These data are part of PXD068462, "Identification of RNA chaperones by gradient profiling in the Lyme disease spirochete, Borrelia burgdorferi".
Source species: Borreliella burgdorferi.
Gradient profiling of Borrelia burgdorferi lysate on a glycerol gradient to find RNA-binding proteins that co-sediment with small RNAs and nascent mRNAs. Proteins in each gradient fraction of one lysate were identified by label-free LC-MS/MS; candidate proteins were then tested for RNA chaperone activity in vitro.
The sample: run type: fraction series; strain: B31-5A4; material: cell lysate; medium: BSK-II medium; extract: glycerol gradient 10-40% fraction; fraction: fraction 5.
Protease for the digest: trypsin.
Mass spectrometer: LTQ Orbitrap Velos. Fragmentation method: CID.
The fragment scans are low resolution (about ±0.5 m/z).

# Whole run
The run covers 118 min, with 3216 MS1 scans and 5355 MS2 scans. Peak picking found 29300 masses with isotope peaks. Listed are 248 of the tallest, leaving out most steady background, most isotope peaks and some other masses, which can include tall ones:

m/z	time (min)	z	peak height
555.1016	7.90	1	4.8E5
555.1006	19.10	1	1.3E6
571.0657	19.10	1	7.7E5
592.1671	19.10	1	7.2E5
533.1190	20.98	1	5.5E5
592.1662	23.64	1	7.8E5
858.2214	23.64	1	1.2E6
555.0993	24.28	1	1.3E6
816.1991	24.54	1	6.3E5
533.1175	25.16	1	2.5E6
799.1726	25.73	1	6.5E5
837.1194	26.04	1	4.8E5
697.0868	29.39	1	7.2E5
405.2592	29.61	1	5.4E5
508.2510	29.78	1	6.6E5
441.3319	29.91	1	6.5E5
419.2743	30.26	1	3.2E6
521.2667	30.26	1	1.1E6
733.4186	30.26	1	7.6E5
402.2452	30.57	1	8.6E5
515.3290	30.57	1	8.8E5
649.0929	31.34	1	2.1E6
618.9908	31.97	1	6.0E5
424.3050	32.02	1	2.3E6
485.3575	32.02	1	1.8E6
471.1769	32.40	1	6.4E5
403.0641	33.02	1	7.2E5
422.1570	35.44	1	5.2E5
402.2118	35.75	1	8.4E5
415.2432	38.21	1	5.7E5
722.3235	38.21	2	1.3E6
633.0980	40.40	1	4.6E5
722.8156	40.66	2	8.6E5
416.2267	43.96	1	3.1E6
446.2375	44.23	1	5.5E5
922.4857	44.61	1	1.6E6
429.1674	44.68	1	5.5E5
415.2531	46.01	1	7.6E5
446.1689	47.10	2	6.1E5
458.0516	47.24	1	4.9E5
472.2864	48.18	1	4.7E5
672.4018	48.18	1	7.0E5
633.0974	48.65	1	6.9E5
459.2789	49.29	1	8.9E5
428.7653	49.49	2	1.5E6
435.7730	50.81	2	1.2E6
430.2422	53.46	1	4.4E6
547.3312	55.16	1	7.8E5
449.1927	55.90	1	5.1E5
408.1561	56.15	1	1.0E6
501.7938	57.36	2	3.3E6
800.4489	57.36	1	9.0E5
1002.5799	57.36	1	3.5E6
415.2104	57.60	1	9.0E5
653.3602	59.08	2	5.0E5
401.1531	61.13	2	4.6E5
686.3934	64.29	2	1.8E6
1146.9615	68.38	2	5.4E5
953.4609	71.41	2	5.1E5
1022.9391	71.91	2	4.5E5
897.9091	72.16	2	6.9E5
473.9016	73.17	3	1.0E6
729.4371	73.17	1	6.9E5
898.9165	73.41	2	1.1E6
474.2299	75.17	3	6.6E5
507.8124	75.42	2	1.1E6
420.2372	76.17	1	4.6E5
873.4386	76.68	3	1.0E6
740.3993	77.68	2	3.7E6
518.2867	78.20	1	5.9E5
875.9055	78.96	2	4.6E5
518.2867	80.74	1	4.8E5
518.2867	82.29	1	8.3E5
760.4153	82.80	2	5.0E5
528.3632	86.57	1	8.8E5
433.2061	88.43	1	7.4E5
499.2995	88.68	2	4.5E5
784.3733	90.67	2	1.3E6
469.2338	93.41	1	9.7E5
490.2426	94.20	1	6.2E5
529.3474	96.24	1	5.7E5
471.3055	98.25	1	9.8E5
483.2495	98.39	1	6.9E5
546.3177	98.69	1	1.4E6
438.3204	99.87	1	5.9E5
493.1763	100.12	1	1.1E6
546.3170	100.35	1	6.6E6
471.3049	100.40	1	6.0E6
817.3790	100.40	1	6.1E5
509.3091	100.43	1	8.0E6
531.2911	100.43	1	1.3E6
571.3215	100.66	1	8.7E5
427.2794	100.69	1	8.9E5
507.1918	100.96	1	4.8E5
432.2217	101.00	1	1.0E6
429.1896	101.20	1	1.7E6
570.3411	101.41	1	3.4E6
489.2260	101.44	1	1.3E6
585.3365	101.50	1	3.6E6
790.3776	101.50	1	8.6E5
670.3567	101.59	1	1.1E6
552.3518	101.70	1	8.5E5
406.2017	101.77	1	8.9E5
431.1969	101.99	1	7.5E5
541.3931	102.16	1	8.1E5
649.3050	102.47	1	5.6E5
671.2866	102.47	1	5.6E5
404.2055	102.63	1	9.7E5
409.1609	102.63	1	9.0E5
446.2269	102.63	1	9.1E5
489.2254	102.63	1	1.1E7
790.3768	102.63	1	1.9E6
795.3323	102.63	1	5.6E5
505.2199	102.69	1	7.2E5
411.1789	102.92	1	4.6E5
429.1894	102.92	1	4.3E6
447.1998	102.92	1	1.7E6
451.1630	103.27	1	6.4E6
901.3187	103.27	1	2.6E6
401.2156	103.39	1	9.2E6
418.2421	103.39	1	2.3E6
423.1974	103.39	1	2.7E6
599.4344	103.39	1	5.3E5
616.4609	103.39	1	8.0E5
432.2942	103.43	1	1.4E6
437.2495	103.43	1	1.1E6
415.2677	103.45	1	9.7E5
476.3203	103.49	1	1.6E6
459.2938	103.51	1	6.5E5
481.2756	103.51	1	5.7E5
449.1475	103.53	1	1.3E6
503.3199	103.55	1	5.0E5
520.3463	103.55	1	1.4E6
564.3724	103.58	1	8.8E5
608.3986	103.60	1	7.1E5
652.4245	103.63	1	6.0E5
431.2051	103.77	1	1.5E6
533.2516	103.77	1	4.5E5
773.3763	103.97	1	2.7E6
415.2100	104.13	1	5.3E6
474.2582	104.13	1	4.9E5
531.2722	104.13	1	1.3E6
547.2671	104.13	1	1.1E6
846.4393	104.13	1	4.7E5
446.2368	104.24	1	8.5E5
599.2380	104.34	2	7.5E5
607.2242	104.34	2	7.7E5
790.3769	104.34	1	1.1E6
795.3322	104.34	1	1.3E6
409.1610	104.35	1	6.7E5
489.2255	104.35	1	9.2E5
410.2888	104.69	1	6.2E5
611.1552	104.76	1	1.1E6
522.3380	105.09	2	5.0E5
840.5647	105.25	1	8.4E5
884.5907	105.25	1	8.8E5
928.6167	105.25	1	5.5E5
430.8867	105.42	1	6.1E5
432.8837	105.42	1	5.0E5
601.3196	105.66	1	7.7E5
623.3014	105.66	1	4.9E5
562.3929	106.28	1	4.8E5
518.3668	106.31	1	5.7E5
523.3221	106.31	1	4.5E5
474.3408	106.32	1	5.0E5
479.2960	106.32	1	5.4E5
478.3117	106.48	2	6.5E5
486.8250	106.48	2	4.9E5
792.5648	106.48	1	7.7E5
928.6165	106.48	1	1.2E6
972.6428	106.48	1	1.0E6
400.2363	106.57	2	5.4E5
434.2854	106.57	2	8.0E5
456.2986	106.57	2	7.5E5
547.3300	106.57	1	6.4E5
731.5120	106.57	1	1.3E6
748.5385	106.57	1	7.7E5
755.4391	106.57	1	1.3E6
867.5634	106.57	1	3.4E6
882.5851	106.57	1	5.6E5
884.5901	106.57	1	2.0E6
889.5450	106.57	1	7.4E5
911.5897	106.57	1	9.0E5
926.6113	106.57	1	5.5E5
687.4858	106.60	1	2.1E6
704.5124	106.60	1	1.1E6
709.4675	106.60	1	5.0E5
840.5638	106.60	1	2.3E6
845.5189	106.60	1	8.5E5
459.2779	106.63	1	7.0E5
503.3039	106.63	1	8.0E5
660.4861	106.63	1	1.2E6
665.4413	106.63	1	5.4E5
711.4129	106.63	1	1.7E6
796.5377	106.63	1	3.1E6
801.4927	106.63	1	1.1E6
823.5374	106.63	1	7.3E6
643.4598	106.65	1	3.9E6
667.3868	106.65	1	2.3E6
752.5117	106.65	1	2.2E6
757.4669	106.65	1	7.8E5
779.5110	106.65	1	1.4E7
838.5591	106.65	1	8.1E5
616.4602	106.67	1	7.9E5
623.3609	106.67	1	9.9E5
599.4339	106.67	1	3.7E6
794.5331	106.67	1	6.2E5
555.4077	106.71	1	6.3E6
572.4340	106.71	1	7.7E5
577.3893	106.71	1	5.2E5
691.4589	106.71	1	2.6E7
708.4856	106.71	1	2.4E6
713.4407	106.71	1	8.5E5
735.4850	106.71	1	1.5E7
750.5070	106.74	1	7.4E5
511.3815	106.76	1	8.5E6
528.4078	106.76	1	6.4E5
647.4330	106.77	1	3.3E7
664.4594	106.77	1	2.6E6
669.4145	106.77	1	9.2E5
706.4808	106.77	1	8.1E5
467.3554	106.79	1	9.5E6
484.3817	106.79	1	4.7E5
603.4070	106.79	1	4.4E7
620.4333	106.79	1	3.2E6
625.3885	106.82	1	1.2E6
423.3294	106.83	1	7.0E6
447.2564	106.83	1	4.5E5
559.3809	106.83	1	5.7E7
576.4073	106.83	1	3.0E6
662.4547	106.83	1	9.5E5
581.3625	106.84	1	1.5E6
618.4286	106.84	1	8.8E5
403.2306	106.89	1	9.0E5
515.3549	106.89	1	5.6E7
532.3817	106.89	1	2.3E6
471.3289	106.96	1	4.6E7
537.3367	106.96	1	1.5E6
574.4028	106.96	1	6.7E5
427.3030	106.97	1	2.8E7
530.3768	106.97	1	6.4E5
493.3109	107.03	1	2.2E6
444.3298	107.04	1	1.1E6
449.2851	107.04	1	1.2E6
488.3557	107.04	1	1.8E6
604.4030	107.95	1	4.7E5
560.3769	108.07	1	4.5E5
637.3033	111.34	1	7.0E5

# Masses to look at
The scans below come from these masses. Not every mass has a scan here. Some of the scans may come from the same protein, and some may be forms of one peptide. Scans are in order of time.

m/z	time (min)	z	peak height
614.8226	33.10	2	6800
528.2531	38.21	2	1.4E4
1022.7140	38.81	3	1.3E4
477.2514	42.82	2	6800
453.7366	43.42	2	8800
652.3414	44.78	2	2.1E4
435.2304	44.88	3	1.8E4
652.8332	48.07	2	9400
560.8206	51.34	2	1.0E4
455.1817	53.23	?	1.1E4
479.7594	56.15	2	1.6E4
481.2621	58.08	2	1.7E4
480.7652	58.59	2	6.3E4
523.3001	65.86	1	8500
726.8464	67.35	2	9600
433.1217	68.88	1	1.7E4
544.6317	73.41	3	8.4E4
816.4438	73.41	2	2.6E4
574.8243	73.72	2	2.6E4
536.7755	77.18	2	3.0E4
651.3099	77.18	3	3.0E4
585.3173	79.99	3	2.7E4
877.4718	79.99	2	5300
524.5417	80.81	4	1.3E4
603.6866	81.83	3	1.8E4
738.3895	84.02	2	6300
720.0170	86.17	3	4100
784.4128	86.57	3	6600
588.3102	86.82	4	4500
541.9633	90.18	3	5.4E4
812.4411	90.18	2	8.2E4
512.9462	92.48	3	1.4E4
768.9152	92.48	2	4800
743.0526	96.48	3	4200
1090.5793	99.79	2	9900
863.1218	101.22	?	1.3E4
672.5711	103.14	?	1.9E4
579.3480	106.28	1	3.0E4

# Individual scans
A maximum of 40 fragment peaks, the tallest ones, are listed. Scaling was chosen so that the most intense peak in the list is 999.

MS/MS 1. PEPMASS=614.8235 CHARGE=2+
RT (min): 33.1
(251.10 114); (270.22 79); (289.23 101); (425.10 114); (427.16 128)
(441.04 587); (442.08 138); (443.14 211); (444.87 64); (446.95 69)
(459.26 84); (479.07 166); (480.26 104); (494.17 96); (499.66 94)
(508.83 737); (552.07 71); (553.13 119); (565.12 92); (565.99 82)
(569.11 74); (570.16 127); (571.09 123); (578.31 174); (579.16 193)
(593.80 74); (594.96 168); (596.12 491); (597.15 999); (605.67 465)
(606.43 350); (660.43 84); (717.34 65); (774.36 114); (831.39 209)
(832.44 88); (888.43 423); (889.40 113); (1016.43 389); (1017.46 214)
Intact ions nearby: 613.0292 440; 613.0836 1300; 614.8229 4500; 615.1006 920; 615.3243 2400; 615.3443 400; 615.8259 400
What each peak is: 289.23 is y2 +NR; 459.26 is y4 +AV; 660.43 is y6 +SN; 717.34 is y7 +G; 774.36 is y8 +G; 831.39 is y9 +G; 888.43 is y10 +G; 444.87 is y10++; 1016.43 is y12 +GA; 508.83 is y12++; 270.22 is b3 +VIG; 569.11 is b8; 494.17 is b7-H2O; 427.16 is a6; 605.67 is precursor-H2O++; 832.44 is y9 isotope; 889.40 is y10 isotope; 1017.46 is y12 isotope
Sequence: VIGAGGGGSNAVNR [99%]
Source protein: Cell division protein FtsZ (ftsZ, P45483)

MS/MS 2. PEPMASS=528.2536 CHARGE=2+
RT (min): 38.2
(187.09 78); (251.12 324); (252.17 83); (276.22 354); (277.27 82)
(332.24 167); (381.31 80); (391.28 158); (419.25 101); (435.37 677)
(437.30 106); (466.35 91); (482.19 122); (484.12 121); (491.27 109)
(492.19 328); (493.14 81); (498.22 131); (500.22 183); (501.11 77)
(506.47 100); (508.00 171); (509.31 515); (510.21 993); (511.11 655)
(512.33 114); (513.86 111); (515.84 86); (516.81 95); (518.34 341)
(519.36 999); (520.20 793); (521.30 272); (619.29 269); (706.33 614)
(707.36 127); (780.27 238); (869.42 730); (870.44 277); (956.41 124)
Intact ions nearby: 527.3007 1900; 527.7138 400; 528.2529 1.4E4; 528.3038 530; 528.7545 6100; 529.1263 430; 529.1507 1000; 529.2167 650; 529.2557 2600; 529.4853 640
What each peak is: 276.22 is y2 +TR; 391.28 is y3 +D; 520.20 is y4 +E; 619.29 is y5 +V; 706.33 is y6 +S; 869.42 is y7 +Y; 435.37 is y7++; 956.41 is y8 +S; 187.09 is b2 +VS; 437.30 is b4 +YS; 780.27 is b7 +VED; 332.24 is b3-H2O; 419.25 is b4-H2O; 518.34 is b5-H2O; 519.36 is precursor-H2O++; 521.30 is y4 isotope; 707.36 is y6 isotope; 870.44 is y7 isotope
Sequence: VSYSVEDTR [99%]
Source protein: DNA-directed RNA polymerase subunit alpha (rpoA, O51455)

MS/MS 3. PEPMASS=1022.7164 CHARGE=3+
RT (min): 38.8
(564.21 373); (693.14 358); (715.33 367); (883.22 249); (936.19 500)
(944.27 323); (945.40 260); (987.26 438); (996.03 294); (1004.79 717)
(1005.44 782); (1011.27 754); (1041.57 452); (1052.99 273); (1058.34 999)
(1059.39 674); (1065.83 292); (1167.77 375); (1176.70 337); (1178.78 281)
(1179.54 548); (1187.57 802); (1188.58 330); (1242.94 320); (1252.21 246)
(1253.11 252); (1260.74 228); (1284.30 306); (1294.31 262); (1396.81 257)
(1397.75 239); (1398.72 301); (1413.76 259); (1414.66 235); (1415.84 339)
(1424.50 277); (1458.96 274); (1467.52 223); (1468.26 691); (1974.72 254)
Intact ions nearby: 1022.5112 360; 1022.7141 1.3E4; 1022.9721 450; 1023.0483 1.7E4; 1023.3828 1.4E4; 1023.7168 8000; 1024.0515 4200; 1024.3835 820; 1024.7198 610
What each peak is: 564.21 is y5; 693.14 is y6 +E; 936.19 is y8 +NE; 1179.54 is y10 +DQ; 1294.31 is y11 +D; 715.33 is b7; 1058.34 is b10 +DNN; 1284.30 is b12 +PE; 1413.76 is b13 +E; 1065.83 is b19++; 1187.57 is b21++ +NE; 1252.21 is b22++ +E; 1424.50 is b25++ +SEQ; 1467.52 is b26++ +S; 996.03 is y17-H2O++; 1052.99 is y18-H2O++; 1242.94 is b22-H2O++; 944.27 is b9 or b17++; 1178.78 is b21-H2O++ or b21-NH3++; 1458.96 is b26-H2O++ or b26-NH3++; 1059.39 is b10 isotope; 1414.66 is b13 isotope
Sequence: ASIEENADNNPEEEDDDDQNEESEQSN [90%]
Source protein: 49kb linear plasmid small 12kDa lipoprotein protein (Q44736)

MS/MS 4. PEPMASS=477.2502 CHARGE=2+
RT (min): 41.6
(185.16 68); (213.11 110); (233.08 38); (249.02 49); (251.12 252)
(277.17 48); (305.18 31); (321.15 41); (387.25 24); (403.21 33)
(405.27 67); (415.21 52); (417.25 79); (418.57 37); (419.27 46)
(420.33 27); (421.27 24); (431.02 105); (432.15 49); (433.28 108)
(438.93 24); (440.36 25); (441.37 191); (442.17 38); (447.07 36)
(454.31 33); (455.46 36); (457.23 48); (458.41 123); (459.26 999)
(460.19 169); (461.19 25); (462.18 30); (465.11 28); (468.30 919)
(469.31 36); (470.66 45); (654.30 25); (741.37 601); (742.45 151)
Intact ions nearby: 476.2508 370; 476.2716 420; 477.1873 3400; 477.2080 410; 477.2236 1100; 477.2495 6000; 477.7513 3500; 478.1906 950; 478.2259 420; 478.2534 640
What each peak is: 654.30 is y6; 741.37 is y7 +S; 213.11 is b2 +VL; 387.25 is b4 +SS; 403.21 is y4-NH3; 185.16 is a2; 468.30 is precursor-H2O++; 742.45 is y7 isotope
Sequence: VLSSFGSEK [95%]
Source protein: Small ribosomal subunit protein uS19 (rpsS, P94271)

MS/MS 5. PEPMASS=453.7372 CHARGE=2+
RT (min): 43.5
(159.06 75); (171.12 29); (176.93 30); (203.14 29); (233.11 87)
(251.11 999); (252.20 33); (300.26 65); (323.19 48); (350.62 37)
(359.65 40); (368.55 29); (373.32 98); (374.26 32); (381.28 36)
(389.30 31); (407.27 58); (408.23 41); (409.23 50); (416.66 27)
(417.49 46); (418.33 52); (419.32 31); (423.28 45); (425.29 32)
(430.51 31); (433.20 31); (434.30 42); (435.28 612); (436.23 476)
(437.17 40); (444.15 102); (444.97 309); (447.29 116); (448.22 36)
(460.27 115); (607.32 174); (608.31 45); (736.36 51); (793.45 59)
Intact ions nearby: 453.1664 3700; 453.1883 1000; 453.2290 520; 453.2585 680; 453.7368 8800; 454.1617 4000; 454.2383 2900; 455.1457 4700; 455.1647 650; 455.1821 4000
What each peak is: 373.32 is y3 +PTR; 460.27 is y4 +S; 607.32 is y5 +F; 736.36 is y6 +E; 793.45 is y7 +G; 171.12 is b2 +LG; 300.26 is b3 +E; 447.29 is b4 +F; 444.97 is precursor-H2O++; 374.26 is y3 isotope; 448.22 is b4 isotope; 608.31 is y5 isotope
Sequence: LGEFSPTR [99%]
Source protein: Small ribosomal subunit protein uS19 (rpsS, P94271)

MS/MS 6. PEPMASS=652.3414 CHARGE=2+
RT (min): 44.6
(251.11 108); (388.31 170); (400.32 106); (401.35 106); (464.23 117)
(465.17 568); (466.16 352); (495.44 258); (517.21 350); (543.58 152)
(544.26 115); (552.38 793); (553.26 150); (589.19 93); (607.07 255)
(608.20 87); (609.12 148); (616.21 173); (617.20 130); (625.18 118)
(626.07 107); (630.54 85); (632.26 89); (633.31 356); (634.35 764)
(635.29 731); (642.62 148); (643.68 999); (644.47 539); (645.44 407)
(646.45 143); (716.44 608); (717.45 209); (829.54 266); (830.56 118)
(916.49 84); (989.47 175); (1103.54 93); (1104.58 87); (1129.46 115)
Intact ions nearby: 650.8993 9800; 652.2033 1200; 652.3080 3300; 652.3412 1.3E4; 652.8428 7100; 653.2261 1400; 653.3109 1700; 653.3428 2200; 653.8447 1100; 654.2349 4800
What each peak is: 388.31 is y3 +NVR; 517.21 is y4 +E; 645.44 is y5 +K; 716.44 is y6 +A; 829.54 is y7 +L; 989.47 is y8 +C[Carbamidomethyl]; 495.44 is y8++; 1103.54 is y9 +N; 552.38 is y9++; 609.12 is y10++ +L; 916.49 is b8; 1129.46 is b10 +NV; 643.68 is precursor-H2O++; 646.45 is y5 isotope; 717.45 is y6 isotope; 830.56 is y7 isotope
Sequence: SLNC[Carbamidomethyl]LAKENVR [99%]
Source protein: DNA-directed RNA polymerase subunit alpha (rpoA, O51455)

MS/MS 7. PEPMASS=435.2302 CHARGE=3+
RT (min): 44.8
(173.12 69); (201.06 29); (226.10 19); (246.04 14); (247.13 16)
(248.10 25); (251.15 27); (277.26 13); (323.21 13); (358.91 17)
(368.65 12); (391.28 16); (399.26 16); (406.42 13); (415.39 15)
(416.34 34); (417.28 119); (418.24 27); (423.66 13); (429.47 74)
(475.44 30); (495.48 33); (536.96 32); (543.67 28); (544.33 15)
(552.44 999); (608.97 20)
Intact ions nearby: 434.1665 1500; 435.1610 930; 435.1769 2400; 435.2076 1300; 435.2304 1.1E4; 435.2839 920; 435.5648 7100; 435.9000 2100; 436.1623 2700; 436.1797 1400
Same neutral mass as scan 6, at another charge and at about the same time. Recurring here: that scan's y8++, y9++ and y10++.
What each peak is: 495.48 is y8++; 552.44 is y9++ +N; 608.97 is y10++ +L; 201.06 is b2 +SL; 173.12 is a2; 429.47 is precursor-H2O+++
Sequence: SLNC[Carbamidomethyl]LAKENVR [99%]
Source protein: DNA-directed RNA polymerase subunit alpha (rpoA, O51455)

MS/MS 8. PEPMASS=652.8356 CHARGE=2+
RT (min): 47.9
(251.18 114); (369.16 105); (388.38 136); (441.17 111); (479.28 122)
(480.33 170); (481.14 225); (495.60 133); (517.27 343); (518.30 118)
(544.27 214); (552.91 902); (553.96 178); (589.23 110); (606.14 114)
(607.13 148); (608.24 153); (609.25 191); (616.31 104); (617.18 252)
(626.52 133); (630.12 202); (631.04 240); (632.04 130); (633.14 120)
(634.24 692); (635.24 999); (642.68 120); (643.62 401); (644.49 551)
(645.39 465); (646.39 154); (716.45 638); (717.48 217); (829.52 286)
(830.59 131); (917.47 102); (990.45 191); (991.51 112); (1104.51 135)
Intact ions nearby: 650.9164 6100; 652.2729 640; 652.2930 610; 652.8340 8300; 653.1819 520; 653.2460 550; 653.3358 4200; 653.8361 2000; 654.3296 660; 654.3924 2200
Relative to scan 6, this peptide measures about 0.99 Da heavier. Shared peaks include scan 6's y3, y4, y5, y6, y7 and y10++.
What each peak is: 388.38 is y3 +NVR; 517.27 is y4 +E; 645.39 is y5 +K; 716.45 is y6 +A; 829.52 is y7 +L; 1104.51 is y9 +N[Deamidated]C[Carbamidomethyl]; 552.91 is y9++; 609.25 is y10++ +L; 589.23 is b5; 917.47 is b8 +AKE; 643.62 is precursor-H2O++; 518.30 is y4 isotope; 646.39 is y5 isotope; 717.48 is y6 isotope; 830.59 is y7 isotope
Sequence: SLN[Deamidated]C[Carbamidomethyl]LAKENVR [75%] / none of these [25%]
Source protein: DNA-directed RNA polymerase subunit alpha (rpoA, O51455), if the peptide is right

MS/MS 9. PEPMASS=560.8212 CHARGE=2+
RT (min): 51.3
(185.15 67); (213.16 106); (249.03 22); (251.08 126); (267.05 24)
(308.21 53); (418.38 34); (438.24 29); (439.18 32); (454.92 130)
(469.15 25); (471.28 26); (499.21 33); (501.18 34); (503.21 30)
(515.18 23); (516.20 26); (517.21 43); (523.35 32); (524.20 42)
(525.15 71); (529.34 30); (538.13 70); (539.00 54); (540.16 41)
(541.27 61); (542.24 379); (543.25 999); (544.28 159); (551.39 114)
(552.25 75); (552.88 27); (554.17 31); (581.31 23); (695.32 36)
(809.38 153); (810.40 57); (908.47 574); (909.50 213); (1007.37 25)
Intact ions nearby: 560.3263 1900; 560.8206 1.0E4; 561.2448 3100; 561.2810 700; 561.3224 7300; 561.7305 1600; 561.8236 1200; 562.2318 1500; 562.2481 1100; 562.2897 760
What each peak is: 418.38 is y4; 581.31 is y5 +Y; 695.32 is y6 +N; 809.38 is y7 +N; 908.47 is y8 +V; 454.92 is y8++; 213.16 is b2 +IV; 523.35 is b5-NH3; 185.15 is a2; 810.40 is y7 isotope; 909.50 is y8 isotope
Sequence: IVVNNYSLAK [99%]
Source protein: Transcription elongation factor GreA (greA, O51157)

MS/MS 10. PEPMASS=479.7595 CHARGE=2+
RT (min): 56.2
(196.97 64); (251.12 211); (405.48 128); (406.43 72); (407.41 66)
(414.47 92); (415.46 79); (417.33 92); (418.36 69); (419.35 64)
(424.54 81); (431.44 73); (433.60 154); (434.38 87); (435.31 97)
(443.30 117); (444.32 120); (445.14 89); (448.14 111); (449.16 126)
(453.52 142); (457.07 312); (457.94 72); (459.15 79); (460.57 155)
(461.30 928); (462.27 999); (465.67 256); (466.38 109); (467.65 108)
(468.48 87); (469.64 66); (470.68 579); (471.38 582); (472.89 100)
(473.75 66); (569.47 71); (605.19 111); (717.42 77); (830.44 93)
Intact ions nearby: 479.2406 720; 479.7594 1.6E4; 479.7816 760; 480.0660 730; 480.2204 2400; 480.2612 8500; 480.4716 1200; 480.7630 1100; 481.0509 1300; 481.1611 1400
What each peak is: none
Sequence: unidentified

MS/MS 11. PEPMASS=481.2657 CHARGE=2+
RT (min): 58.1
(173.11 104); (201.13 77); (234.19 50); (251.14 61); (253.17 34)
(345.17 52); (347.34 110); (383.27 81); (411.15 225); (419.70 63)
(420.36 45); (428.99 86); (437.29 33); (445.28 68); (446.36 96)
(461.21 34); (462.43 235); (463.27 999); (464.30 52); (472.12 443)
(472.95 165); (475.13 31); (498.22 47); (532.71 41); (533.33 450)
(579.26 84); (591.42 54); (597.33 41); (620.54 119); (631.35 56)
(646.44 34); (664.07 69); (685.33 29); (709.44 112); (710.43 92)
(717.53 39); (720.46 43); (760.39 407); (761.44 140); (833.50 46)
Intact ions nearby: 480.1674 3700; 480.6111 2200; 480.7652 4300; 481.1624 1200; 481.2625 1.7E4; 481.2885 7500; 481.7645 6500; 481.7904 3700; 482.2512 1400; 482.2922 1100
What each peak is: 234.19 is y2 +SK; 347.34 is y3 +L; 446.36 is y4 +V; 533.33 is y5 +S; 646.44 is y6 +L; 717.53 is y7 +A; 428.99 is b4; 411.15 is b4-H2O; 498.22 is b5-H2O; 597.33 is b6-H2O; 472.12 is precursor-H2O++
Sequence: EDALSVLSK [90%]
Source protein: DNA-directed RNA polymerase subunit alpha (rpoA, O51455)

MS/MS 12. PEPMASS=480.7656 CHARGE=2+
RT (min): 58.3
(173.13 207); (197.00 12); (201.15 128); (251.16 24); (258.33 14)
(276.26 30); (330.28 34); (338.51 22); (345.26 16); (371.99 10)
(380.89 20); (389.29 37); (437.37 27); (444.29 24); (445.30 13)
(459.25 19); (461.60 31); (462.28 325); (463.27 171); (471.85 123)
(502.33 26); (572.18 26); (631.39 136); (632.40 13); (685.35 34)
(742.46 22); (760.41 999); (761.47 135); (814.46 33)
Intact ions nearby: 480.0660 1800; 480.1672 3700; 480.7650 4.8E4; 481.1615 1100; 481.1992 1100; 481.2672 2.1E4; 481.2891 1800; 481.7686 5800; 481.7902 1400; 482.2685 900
What each peak is: 276.26 is y2 +EK; 389.29 is y3 +I; 502.33 is y4 +I; 631.39 is y5 +E; 760.41 is y6 +E; 437.37 is y7++ +L; 201.15 is b2 +SL; 330.28 is b3 +E; 459.25 is b4 +E; 572.18 is b5 +I; 685.35 is b6 +I; 814.46 is b7 +E; 742.46 is y6-H2O; 173.13 is a2; 471.85 is precursor-H2O++; 632.40 is y5 isotope; 761.47 is y6 isotope
Sequence: SLEEIIEK [99%]
Source protein: DNA-directed RNA polymerase subunit alpha (rpoA, O51455)

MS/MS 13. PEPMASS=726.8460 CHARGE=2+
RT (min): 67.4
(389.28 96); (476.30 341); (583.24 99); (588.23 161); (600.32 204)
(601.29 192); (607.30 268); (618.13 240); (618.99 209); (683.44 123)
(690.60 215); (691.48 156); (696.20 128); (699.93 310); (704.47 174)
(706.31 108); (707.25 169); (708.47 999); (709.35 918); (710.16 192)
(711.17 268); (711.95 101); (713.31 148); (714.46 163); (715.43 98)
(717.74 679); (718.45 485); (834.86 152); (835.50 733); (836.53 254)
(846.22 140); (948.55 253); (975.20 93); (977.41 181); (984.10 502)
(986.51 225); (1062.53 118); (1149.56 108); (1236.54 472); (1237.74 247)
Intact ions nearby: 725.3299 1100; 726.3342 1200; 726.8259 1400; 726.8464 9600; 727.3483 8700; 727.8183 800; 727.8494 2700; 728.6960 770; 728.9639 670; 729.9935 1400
What each peak is: 389.28 is y3 +IEK; 476.30 is y4 +S; 607.30 is y5 +M; 835.50 is y7 +LD; 948.55 is y8 +L; 1062.53 is y9 +N; 1149.56 is y10 +S; 1236.54 is y11 +S; 683.44 is y12++ +E; 618.13 is b6; 977.41 is b9 +LDM; 600.32 is b6-H2O; 713.31 is b7-H2O; 717.74 is precursor-H2O++; 836.53 is y7 isotope
Sequence: SESSNLLDMSIEK [99%]
Source protein: DNA-directed RNA polymerase subunit alpha (rpoA, O51455)

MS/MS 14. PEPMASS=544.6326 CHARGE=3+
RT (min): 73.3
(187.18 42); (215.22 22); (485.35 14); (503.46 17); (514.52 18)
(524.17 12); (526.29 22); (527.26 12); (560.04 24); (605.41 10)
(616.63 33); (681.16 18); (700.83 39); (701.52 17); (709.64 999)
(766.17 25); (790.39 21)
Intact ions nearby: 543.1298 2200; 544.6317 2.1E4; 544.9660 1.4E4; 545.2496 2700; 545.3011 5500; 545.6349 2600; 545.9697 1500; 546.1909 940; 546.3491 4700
What each peak is: 605.41 is y5; 790.39 is y7 +NA; 560.04 is y10++ +ISK; 616.63 is y11++ +L; 709.64 is y13++ +GE; 766.17 is y14++ +L; 215.22 is b2 +TL; 187.18 is a2
Sequence: TLGELISKNAEELSK [99%]
Source protein: DNA-directed RNA polymerase subunit alpha (rpoA, O51455)

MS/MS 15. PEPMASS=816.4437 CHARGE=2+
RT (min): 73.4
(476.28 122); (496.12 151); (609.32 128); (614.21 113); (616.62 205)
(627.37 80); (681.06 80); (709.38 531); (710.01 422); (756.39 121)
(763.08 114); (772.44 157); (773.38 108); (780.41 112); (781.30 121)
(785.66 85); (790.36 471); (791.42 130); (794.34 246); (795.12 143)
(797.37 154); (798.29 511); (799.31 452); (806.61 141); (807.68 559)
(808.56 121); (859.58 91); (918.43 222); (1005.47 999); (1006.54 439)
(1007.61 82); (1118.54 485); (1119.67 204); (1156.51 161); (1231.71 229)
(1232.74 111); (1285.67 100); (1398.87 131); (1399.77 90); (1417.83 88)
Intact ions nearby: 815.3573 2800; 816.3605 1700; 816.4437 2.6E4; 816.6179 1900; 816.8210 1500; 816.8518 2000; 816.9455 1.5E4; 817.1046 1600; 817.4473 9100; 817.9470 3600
What each peak is: 476.28 is y4; 790.36 is y7 +NAE; 918.43 is y8 +K; 1005.47 is y9 +S; 1118.54 is y10 +I; 1231.71 is y11 +L; 681.06 is y12++ +E; 1417.83 is y13 +G; 709.38 is y13++; 627.37 is b6; 1156.51 is b11; 1285.67 is b12 +E; 772.44 is y7-H2O; 609.32 is b6-H2O; 807.68 is precursor-H2O++; 791.42 is y7 isotope; 1006.54 is y9 isotope; 1119.67 is y10 isotope; 1232.74 is y11 isotope
Sequence: TLGELISKNAEELSK [99%]
Source protein: DNA-directed RNA polymerase subunit alpha (rpoA, O51455)

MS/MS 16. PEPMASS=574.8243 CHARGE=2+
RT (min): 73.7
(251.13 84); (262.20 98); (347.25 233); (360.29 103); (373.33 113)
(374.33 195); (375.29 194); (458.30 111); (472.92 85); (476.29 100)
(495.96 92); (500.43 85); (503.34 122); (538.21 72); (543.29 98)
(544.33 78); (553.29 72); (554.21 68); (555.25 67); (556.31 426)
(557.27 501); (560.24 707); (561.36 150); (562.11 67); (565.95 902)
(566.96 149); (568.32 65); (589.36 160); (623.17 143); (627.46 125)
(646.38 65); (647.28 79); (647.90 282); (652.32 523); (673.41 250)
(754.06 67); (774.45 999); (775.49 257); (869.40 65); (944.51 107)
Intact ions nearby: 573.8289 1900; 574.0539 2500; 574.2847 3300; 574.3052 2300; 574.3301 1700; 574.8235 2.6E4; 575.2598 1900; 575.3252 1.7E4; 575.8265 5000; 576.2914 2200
What each peak is: 503.34 is y4; 560.24 is y5 +G; 673.41 is y6 +I; 774.45 is y7 +T; 944.51 is y9 +GI; 472.92 is y9++; 262.20 is b3 +GFG; 476.29 is b5 +IT; 589.36 is b6 +I; 646.38 is b7 +G; 543.29 is y5-NH3; 869.40 is y8-H2O; 458.30 is b5-H2O; 347.25 is a4; 565.95 is precursor-H2O++; 561.36 is y5 isotope; 775.49 is y7 isotope
Sequence: GFGITIGNTLR [99%]
Source protein: DNA-directed RNA polymerase subunit alpha (rpoA, O51455)

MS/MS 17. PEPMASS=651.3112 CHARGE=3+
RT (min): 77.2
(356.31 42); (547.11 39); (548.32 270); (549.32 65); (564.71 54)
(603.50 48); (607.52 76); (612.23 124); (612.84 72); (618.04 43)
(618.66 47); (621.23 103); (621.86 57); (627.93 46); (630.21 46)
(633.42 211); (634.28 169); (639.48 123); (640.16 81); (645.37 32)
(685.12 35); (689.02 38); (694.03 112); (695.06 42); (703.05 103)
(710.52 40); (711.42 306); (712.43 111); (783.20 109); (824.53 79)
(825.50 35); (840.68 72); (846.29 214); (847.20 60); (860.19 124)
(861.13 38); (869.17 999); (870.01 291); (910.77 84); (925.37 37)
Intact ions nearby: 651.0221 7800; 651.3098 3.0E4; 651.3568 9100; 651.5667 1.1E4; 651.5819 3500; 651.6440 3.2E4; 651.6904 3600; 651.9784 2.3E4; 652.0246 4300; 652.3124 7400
What each peak is: 548.32 is y4; 711.42 is y5 +Y; 356.31 is y5++; 824.53 is y6 +I; 783.20 is y13++; 840.68 is y14++ +D; 869.17 is y15++ +G; 564.71 is b11++; 703.05 is b13++ +IY; 860.19 is y15-H2O++; 694.03 is b13-H2O++; 549.32 is y4 isotope; 712.43 is y5 isotope; 825.50 is y6 isotope
Sequence: SQGDGSYGKFTIYPFER [99%]
Source protein: DNA-directed RNA polymerase subunit alpha (rpoA, O51455)

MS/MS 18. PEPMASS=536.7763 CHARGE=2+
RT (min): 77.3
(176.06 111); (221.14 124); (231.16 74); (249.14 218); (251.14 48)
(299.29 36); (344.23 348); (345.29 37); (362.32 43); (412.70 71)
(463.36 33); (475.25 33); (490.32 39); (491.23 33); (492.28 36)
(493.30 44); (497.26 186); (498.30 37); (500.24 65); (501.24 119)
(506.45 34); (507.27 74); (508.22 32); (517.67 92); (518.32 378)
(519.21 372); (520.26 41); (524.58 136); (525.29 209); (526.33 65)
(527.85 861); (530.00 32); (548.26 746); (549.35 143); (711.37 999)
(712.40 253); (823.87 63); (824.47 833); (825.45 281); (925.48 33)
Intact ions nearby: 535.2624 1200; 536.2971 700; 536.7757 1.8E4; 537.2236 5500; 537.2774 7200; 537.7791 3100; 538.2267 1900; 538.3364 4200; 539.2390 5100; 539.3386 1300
Relative to scan 17, the neutral mass is about 879.37 Da lighter. Recurring here: that scan's y4, y5 and y6.
What each peak is: 548.26 is y4; 711.37 is y5 +Y; 824.47 is y6 +I; 412.70 is y6++; 925.48 is y7 +T; 463.36 is y7++; 249.14 is b2 +FT; 362.32 is b3 +I; 525.29 is b4 +Y; 231.16 is b2-H2O; 344.23 is b3-H2O; 507.27 is b4-H2O; 221.14 is a2; 497.26 is a4; 527.85 is precursor-H2O++; 508.22 is b4-H2O isotope; 526.33 is b4 isotope; 549.35 is y4 isotope; 712.40 is y5 isotope; 825.45 is y6 isotope
Sequence: FTIYPFER [99%]
Source protein: DNA-directed RNA polymerase subunit alpha (rpoA, O51455)

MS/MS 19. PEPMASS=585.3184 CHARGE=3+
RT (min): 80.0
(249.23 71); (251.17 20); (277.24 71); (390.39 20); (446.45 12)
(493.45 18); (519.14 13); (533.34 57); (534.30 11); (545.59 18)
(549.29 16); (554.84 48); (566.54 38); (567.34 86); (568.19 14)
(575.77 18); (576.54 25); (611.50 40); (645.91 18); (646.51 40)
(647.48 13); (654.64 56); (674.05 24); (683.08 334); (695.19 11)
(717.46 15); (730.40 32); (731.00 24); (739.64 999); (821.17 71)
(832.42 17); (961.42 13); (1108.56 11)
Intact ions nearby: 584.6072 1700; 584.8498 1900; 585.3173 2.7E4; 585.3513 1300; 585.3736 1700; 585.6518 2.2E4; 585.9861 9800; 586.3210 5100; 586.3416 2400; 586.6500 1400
What each peak is: 533.34 is y5; 646.51 is y6 +L; 683.08 is y13++; 739.64 is y14++ +L; 821.17 is y15++ +Y; 277.24 is b2 +LY; 1108.56 is b10; 554.84 is b10++; 611.50 is b11++ +L; 674.05 is y13-H2O++; 730.40 is y14-H2O++; 249.23 is a2; 534.30 is y5 isotope; 647.48 is y6 isotope
Sequence: LYLGMSKEDALSVLSK [99%]
Source protein: DNA-directed RNA polymerase subunit alpha (rpoA, O51455)

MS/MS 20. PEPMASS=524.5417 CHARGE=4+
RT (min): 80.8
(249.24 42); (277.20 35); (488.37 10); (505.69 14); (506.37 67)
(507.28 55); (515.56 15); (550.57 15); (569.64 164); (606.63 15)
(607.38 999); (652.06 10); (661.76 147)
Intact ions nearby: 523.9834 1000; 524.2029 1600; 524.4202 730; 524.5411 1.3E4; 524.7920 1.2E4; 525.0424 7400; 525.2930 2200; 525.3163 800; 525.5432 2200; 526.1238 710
What each peak is: 569.64 is y16+++; 607.38 is y17+++ +L; 661.76 is y18+++ +Y; 277.20 is b2 +LY; 249.24 is a2
Sequence: LYLGMSKEDALSVLSKNVK [90%]
Source protein: DNA-directed RNA polymerase subunit alpha (rpoA, O51455)

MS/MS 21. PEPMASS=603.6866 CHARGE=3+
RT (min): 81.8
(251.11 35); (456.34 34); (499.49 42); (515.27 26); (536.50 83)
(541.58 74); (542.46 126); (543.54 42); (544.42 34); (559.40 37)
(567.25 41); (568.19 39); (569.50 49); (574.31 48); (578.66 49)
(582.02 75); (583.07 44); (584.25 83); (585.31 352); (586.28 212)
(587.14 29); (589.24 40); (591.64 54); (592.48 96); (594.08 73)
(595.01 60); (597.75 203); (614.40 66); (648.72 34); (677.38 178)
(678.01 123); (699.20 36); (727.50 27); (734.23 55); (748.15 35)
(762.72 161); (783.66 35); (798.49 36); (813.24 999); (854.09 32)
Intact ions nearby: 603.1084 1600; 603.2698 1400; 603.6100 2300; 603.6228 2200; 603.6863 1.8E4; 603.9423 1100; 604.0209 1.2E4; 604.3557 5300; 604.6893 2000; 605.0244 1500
What each peak is: 515.27 is y5; 614.40 is y6 +V; 727.50 is y7 +L; 798.49 is y8 +A; 499.49 is y10++ +AK; 592.48 is y12++ +GE; 677.38 is y14++ +GL; 734.23 is y15++ +L; 762.72 is y16++ +G; 813.24 is y17++ +T; 456.34 is b5; 748.15 is b16++; 783.66 is b17++ +A; 536.50 is y17-H2O+++; 597.75 is precursor-H2O+++
Sequence: AITGLGLGEAKALVEAAPK [99%]
Source protein: Large ribosomal subunit protein bL12 (rplL, O51351)

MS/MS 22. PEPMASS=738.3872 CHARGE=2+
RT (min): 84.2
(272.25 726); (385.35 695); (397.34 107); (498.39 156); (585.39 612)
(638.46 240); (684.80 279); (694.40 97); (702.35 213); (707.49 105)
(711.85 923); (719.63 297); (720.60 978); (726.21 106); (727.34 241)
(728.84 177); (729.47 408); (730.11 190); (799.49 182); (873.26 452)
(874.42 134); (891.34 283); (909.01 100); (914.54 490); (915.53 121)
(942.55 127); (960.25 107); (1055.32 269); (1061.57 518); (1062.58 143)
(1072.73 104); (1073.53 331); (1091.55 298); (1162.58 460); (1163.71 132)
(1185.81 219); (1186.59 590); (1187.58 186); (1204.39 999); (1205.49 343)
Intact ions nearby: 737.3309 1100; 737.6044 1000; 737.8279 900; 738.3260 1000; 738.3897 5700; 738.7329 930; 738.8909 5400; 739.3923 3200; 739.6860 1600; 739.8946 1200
What each peak is: 272.25 is y2 +PR; 385.35 is y3 +I; 498.39 is y4 +L; 585.39 is y5 +S; 799.49 is y7 +DV; 914.54 is y8 +D; 1061.57 is y9 +F; 1162.58 is y10 +T; 638.46 is y11++ +L; 891.34 is b8; 1091.55 is b10 +SL; 1204.39 is b11 +I; 397.34 is b4-H2O; 1073.53 is b10-H2O; 1186.59 is b11-H2O; 729.47 is precursor-H2O++; 915.53 is y8 isotope; 1062.58 is y9 isotope; 1163.71 is y10 isotope; 1187.58 is b11-H2O isotope; 1205.49 is b11 isotope
Sequence: EALTFDDVSLIPR [99%]
Source protein: Inosine-5'-monophosphate dehydrogenase (guaB, P49058)

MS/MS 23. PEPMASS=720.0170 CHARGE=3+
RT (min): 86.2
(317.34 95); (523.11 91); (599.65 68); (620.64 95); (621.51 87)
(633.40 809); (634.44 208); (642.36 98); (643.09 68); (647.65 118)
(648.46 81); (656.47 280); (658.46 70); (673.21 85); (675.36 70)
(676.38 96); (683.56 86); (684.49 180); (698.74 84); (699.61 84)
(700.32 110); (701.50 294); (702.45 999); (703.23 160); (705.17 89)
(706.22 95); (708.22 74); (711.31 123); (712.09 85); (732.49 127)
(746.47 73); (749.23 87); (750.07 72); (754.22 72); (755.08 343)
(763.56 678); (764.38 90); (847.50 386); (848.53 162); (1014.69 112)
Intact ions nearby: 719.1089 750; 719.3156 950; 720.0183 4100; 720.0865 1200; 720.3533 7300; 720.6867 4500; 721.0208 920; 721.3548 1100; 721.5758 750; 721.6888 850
What each peak is: 633.40 is y5; 317.34 is y5++; 732.49 is y6 +V; 847.50 is y7 +D; 706.22 is b6; 599.65 is b10++; 656.47 is b11++ +I; 763.56 is b13++ +DV; 754.22 is b13-H2O++; 634.44 is y5 isotope; 848.53 is y7 isotope
Sequence: SKNVNYFDDDIDVPTFLR [90%]
Source protein: Cell division protein FtsZ (ftsZ, P45483)

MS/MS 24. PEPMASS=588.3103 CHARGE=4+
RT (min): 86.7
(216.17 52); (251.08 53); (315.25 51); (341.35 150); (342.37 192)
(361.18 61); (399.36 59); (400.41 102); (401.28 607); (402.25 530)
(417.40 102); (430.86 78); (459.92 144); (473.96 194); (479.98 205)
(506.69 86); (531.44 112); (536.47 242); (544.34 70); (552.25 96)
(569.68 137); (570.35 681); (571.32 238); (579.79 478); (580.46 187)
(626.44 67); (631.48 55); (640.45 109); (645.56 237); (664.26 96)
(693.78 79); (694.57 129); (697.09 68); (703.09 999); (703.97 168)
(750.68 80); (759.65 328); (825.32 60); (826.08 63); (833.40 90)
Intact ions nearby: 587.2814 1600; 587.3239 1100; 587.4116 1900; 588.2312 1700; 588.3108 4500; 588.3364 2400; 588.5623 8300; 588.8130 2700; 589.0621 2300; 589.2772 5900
What each peak is: 361.18 is y3 +SVR; 479.98 is y8++; 536.47 is y9++ +I; 579.79 is y10++ +S; 645.56 is y11++ +M; 430.86 is y11+++; 703.09 is y12++ +D; 759.65 is y13++ +L; 506.69 is y13+++; 216.17 is b2 +SK; 833.40 is b8; 417.40 is b8++; 473.96 is b9++ +L; 531.44 is b10++ +D; 697.09 is b13++ +MSI; 825.32 is b15++ +EK; 664.26 is b18+++ +LNL; 570.35 is y5-H2O; 631.48 is b12-H2O++; 640.45 is b12++ or y17+++; 571.32 is y5-H2O isotope
Sequence: SKSESSNLLDMSIEKLNLSVR [99%]
Source protein: DNA-directed RNA polymerase subunit alpha (rpoA, O51455)

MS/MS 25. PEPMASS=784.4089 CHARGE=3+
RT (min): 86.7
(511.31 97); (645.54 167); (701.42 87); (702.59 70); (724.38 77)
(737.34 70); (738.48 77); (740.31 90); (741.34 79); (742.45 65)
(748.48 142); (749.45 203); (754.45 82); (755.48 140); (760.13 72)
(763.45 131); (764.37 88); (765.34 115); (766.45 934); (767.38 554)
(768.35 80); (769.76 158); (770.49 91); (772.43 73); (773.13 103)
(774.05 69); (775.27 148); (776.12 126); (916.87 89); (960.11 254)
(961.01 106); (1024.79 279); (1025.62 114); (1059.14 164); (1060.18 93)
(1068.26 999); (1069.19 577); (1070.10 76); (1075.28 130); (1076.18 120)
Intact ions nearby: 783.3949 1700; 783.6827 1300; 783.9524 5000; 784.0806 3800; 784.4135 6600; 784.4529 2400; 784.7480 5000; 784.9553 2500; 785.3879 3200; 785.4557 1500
What each peak is: 701.42 is y6; 645.54 is y11++; 916.87 is y16++; 1068.26 is y19++ +SES
Sequence: SKSESSN[Deamidated]LLDMSIEKLNLSVR [35%] / SKSESSNLLDMSIEKLNLSVR with an M+1 precursor [15%] / SKSESSNLLDMSIEKLN[Deamidated]LSVR [15%] / none of these [35%]
Source protein: DNA-directed RNA polymerase subunit alpha (rpoA, O51455), if the peptide is right

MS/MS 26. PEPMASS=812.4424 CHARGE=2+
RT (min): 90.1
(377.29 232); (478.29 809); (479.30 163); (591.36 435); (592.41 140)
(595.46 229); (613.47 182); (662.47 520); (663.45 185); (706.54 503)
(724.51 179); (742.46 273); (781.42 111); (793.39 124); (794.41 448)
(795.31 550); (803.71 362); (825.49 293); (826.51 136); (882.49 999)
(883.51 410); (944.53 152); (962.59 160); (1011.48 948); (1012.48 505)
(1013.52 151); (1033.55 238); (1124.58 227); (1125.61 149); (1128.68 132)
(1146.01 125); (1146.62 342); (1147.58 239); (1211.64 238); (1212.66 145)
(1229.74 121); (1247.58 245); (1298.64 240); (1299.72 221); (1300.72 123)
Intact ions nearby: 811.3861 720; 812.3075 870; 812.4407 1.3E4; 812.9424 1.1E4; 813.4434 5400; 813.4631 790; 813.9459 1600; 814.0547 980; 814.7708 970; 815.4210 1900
What each peak is: 377.29 is y3 +AMR; 478.29 is y4 +T; 591.36 is y5 +I; 662.47 is y6 +A; 825.49 is y7 +Y; 882.49 is y8 +G; 1011.48 is y9 +E; 1124.58 is y10 +I; 1211.64 is y11 +S; 1298.64 is y12 +S; 706.54 is y13++ +L; 613.47 is b6; 742.46 is b7 +E; 962.59 is b9 +GY; 1033.55 is b10 +A; 1146.62 is b11 +I; 1247.58 is b12 +T; 595.46 is b6-H2O; 724.51 is b7-H2O; 781.42 is b8-H2O; 944.53 is b9-H2O; 1128.68 is b11-H2O; 1229.74 is b12-H2O; 803.71 is precursor-H2O++; 479.30 is y4 isotope; 592.41 is y5 isotope; 663.45 is y6 isotope; 826.51 is y7 isotope; 883.51 is y8 isotope; 1012.48 is y9 isotope; 1125.61 is y10 isotope; 1147.58 is b11 isotope; 1212.66 is y11 isotope; 1299.72 is y12 isotope
Sequence: VLLSSIEGYAITAMR [99%]
Source protein: DNA-directed RNA polymerase subunit alpha (rpoA, O51455)

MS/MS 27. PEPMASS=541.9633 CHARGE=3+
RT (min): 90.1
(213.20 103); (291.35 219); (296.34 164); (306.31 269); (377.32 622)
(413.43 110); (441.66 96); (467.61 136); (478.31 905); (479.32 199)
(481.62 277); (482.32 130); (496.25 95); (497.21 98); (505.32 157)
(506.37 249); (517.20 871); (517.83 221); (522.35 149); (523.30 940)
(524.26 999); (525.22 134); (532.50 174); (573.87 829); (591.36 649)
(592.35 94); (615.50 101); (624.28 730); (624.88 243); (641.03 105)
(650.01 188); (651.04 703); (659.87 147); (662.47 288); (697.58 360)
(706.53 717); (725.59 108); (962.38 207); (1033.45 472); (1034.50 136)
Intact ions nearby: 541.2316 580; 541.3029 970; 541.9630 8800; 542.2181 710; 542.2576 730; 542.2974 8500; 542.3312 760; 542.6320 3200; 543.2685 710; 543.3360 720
Same neutral mass as scan 26, in a different charge state and at about the same time. The peaks in common include that scan's b9, b10, y3, y4, y5, y6 and y13++.
What each peak is: 306.31 is y2 +MR; 377.32 is y3 +A; 478.31 is y4 +T; 591.36 is y5 +I; 296.34 is y5++; 662.47 is y6 +A; 441.66 is y8++ +GY; 506.37 is y9++ +E; 650.01 is y12++ +SSI; 706.53 is y13++ +L; 213.20 is b2 +VL; 962.38 is b9; 481.62 is b9++; 1033.45 is b10 +A; 517.20 is b10++; 573.87 is b11++ +I; 624.28 is b12++ +T; 659.87 is b13++ +A; 725.59 is b14++ +M; 641.03 is y12-H2O++; 615.50 is b12-H2O++; 651.04 is b13-H2O++; 413.43 is y7++ or b4; 479.32 is y4 isotope; 592.35 is y5 isotope; 1034.50 is b10 isotope
Sequence: VLLSSIEGYAITAMR [99%]
Source protein: DNA-directed RNA polymerase subunit alpha (rpoA, O51455)

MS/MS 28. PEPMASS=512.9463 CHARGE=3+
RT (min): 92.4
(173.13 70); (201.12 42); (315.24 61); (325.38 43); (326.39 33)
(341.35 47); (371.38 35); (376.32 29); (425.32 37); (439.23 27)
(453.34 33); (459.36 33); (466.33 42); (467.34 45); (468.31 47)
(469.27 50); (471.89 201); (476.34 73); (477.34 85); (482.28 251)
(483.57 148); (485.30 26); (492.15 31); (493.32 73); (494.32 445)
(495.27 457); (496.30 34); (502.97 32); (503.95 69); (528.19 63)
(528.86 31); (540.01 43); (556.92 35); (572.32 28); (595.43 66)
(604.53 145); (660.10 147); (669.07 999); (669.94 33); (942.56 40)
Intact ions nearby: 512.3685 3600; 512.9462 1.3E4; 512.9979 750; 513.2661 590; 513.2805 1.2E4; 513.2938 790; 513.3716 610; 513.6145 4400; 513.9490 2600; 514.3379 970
Relative to scan 12, the neutral mass is about 576.30 Da heavier. The peaks in common include scan 12's b2, b4 and b5.
What each peak is: 425.32 is y3 +SYR; 482.28 is y4 +G; 483.57 is y8++; 540.01 is y9++ +I; 604.53 is y10++ +E; 669.07 is y11++ +E; 201.12 is b2 +SL; 459.36 is b4 +EE; 572.32 is b5 +I; 942.56 is b8 +IEK; 471.89 is b8++; 556.92 is b10++ +LG; 660.10 is y11-H2O++; 173.13 is a2
Sequence: SLEEIIEKLGSYR [99%]
Source protein: DNA-directed RNA polymerase subunit alpha (rpoA, O51455)

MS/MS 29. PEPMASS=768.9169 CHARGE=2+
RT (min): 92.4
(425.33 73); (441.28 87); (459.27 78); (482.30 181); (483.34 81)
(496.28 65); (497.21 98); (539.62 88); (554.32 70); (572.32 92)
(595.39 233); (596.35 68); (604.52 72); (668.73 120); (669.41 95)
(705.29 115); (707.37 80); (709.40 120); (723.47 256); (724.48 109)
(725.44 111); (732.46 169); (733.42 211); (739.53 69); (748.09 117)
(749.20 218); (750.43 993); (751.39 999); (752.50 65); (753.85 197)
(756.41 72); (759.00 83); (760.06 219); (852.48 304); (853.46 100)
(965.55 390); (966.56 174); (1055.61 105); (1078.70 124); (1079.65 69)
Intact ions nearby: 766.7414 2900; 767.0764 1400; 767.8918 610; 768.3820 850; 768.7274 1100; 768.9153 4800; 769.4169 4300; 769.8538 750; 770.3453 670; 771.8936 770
Same neutral mass as scan 28, in a different charge state and at about the same time. Recurring here: scan 28's b4, b5, y3, y4 and y10++.
What each peak is: 425.33 is y3 +SYR; 482.30 is y4 +G; 595.39 is y5 +L; 723.47 is y6 +K; 852.48 is y7 +E; 965.55 is y8 +I; 1078.70 is y9 +I; 604.52 is y10++ +E; 725.44 is y12++ +LE; 459.27 is b4; 572.32 is b5 +I; 1055.61 is b9; 441.28 is b4-H2O; 554.32 is b5-H2O; 760.06 is precursor-H2O++; 596.35 is y5 isotope; 724.48 is y6 isotope; 853.46 is y7 isotope; 966.56 is y8 isotope; 1079.65 is y9 isotope
Sequence: SLEEIIEKLGSYR [99%]
Source protein: DNA-directed RNA polymerase subunit alpha (rpoA, O51455)

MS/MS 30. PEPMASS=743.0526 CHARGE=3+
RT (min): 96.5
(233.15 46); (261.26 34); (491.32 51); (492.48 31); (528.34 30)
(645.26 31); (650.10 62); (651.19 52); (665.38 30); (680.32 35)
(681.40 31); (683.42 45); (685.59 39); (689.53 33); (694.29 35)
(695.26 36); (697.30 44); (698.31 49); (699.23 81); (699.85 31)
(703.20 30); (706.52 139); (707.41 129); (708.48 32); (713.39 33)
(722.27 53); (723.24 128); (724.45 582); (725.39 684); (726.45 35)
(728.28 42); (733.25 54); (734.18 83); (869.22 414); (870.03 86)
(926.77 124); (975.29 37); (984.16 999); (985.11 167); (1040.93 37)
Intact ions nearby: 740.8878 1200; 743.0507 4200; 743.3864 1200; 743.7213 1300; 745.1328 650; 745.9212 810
What each peak is: 724.45 is y6; 650.10 is y12++; 869.22 is y16++; 926.77 is y17++ +D; 984.16 is y18++ +D; 261.26 is b2 +FL; 491.32 is b4 +DD; 703.20 is b6 +PD; 699.85 is b13-H2O++; 233.15 is a2; 706.52 is y13++ or y6-H2O
Sequence: FLDDPDLIMGGIESVHTLVR [90%]
Source protein: Glycine betaine, L-proline ABC transporter, glycine/betaine/L-proline-binding protein (BB_0144, O51169)

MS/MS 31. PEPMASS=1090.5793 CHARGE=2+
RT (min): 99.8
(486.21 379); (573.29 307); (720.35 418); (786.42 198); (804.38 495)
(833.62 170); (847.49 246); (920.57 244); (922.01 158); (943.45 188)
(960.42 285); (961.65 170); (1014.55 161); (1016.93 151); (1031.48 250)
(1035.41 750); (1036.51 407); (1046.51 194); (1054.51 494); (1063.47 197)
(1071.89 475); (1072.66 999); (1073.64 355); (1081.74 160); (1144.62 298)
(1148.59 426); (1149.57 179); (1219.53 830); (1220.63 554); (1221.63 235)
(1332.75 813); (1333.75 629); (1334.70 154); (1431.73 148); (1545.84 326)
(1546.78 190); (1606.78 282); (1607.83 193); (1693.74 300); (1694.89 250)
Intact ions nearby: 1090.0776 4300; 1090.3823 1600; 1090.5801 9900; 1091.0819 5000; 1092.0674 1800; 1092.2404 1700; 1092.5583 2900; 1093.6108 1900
What each peak is: 486.21 is y4; 573.29 is y5 +S; 720.35 is y6 +F; 833.62 is y7 +I; 920.57 is y8 +S; 1035.41 is y9 +D; 1148.59 is y10 +L; 1219.53 is y11 +A; 1332.75 is y12 +I; 1431.73 is y13 +V; 1545.84 is y14 +N; 847.49 is b7; 960.42 is b8 +I; 1031.48 is b9 +A; 1144.62 is b10 +L; 1606.78 is b14; 1693.74 is b15 +S; 943.45 is b8-NH3; 1014.55 is b9-NH3; 1036.51 is y9 isotope; 1149.57 is y10 isotope; 1220.63 is y11 isotope; 1333.75 is y12 isotope; 1546.78 is y14 isotope; 1607.83 is b14 isotope; 1694.89 is b15 isotope
Sequence: YLEEVNVIALDSIFSPIEK with an M+1 precursor [99%]
Source protein: DNA-directed RNA polymerase subunit alpha (rpoA, O51455)

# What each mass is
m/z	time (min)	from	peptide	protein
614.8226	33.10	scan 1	VIGAGGGGSNAVNR	ftsZ
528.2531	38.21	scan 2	VSYSVEDTR	rpoA
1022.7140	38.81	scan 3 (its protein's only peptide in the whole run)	ASIEENADNNPEEEDDDDQNEESEQSN	49kb linear plasmid small 12kDa lipoprotein protein (Q44736) (rests on one peptide)
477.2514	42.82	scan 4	VLSSFGSEK	rpsS
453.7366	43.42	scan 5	LGEFSPTR	rpsS
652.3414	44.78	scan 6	SLNC[Carbamidomethyl]LAKENVR	rpoA
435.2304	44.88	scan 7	SLNC[Carbamidomethyl]LAKENVR	rpoA
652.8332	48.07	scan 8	SLN[Deamidated]C[Carbamidomethyl]LAKENVR (uncertain)	rpoA, if the peptide is right
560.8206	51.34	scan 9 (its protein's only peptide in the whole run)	IVVNNYSLAK	greA (rests on one peptide)
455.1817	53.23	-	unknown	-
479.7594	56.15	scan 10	unknown	-
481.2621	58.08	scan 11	EDALSVLSK	rpoA
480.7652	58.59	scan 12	SLEEIIEK	rpoA
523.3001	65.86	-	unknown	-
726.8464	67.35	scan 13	SESSNLLDMSIEK	rpoA
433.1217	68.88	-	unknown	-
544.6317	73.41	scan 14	TLGELISKNAEELSK	rpoA
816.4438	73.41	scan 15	TLGELISKNAEELSK	rpoA
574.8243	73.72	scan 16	GFGITIGNTLR	rpoA
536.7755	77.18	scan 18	FTIYPFER	rpoA
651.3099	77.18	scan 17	SQGDGSYGKFTIYPFER	rpoA
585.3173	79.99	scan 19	LYLGMSKEDALSVLSK	rpoA
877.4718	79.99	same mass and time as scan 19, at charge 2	LYLGMSKEDALSVLSK	rpoA
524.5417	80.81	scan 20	LYLGMSKEDALSVLSKNVK	rpoA
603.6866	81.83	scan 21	AITGLGLGEAKALVEAAPK	rplL
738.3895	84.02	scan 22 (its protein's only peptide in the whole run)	EALTFDDVSLIPR	guaB (rests on one peptide)
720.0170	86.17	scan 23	SKNVNYFDDDIDVPTFLR	ftsZ
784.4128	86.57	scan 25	SKSESSN[Deamidated]LLDMSIEKLNLSVR (only a guess)	rpoA, if the peptide is right
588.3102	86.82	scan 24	SKSESSNLLDMSIEKLNLSVR	rpoA
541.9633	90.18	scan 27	VLLSSIEGYAITAMR	rpoA
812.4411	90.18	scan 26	VLLSSIEGYAITAMR	rpoA
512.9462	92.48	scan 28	SLEEIIEKLGSYR	rpoA
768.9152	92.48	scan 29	SLEEIIEKLGSYR	rpoA
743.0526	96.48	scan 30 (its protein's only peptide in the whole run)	FLDDPDLIMGGIESVHTLVR	Glycine betaine, L-proline ABC transporter, glycine/betaine/L-proline-binding protein (O51169) (rests on one peptide)
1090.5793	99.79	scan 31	YLEEVNVIALDSIFSPIEK with an M+1 precursor	rpoA
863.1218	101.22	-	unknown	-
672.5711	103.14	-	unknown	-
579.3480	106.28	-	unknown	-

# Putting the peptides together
- Scans 1 and 23: 2 peptides of Cell division protein FtsZ (ftsZ, P45483). These scans cover residues 25-38 and 373-390 of its 399 residues.
- Scans 2, 6, 7, 11, 12, 13, 14, 15, 16, 17, 18, 19, 20, 24, 26, 27, 28, 29 and 31: 15 peptides of DNA-directed RNA polymerase subunit alpha (rpoA, O51455). These scans cover residues 21-48, 50-64, 175-202, 256-302 and 310-341 of its 344 residues. Scans 8 and 25 may belong here too.
- Scans 4 and 5: 2 peptides of Small ribosomal subunit protein uS19 (rpsS, P94271). These scans cover residues 19-27 and 71-78 of its 92 residues.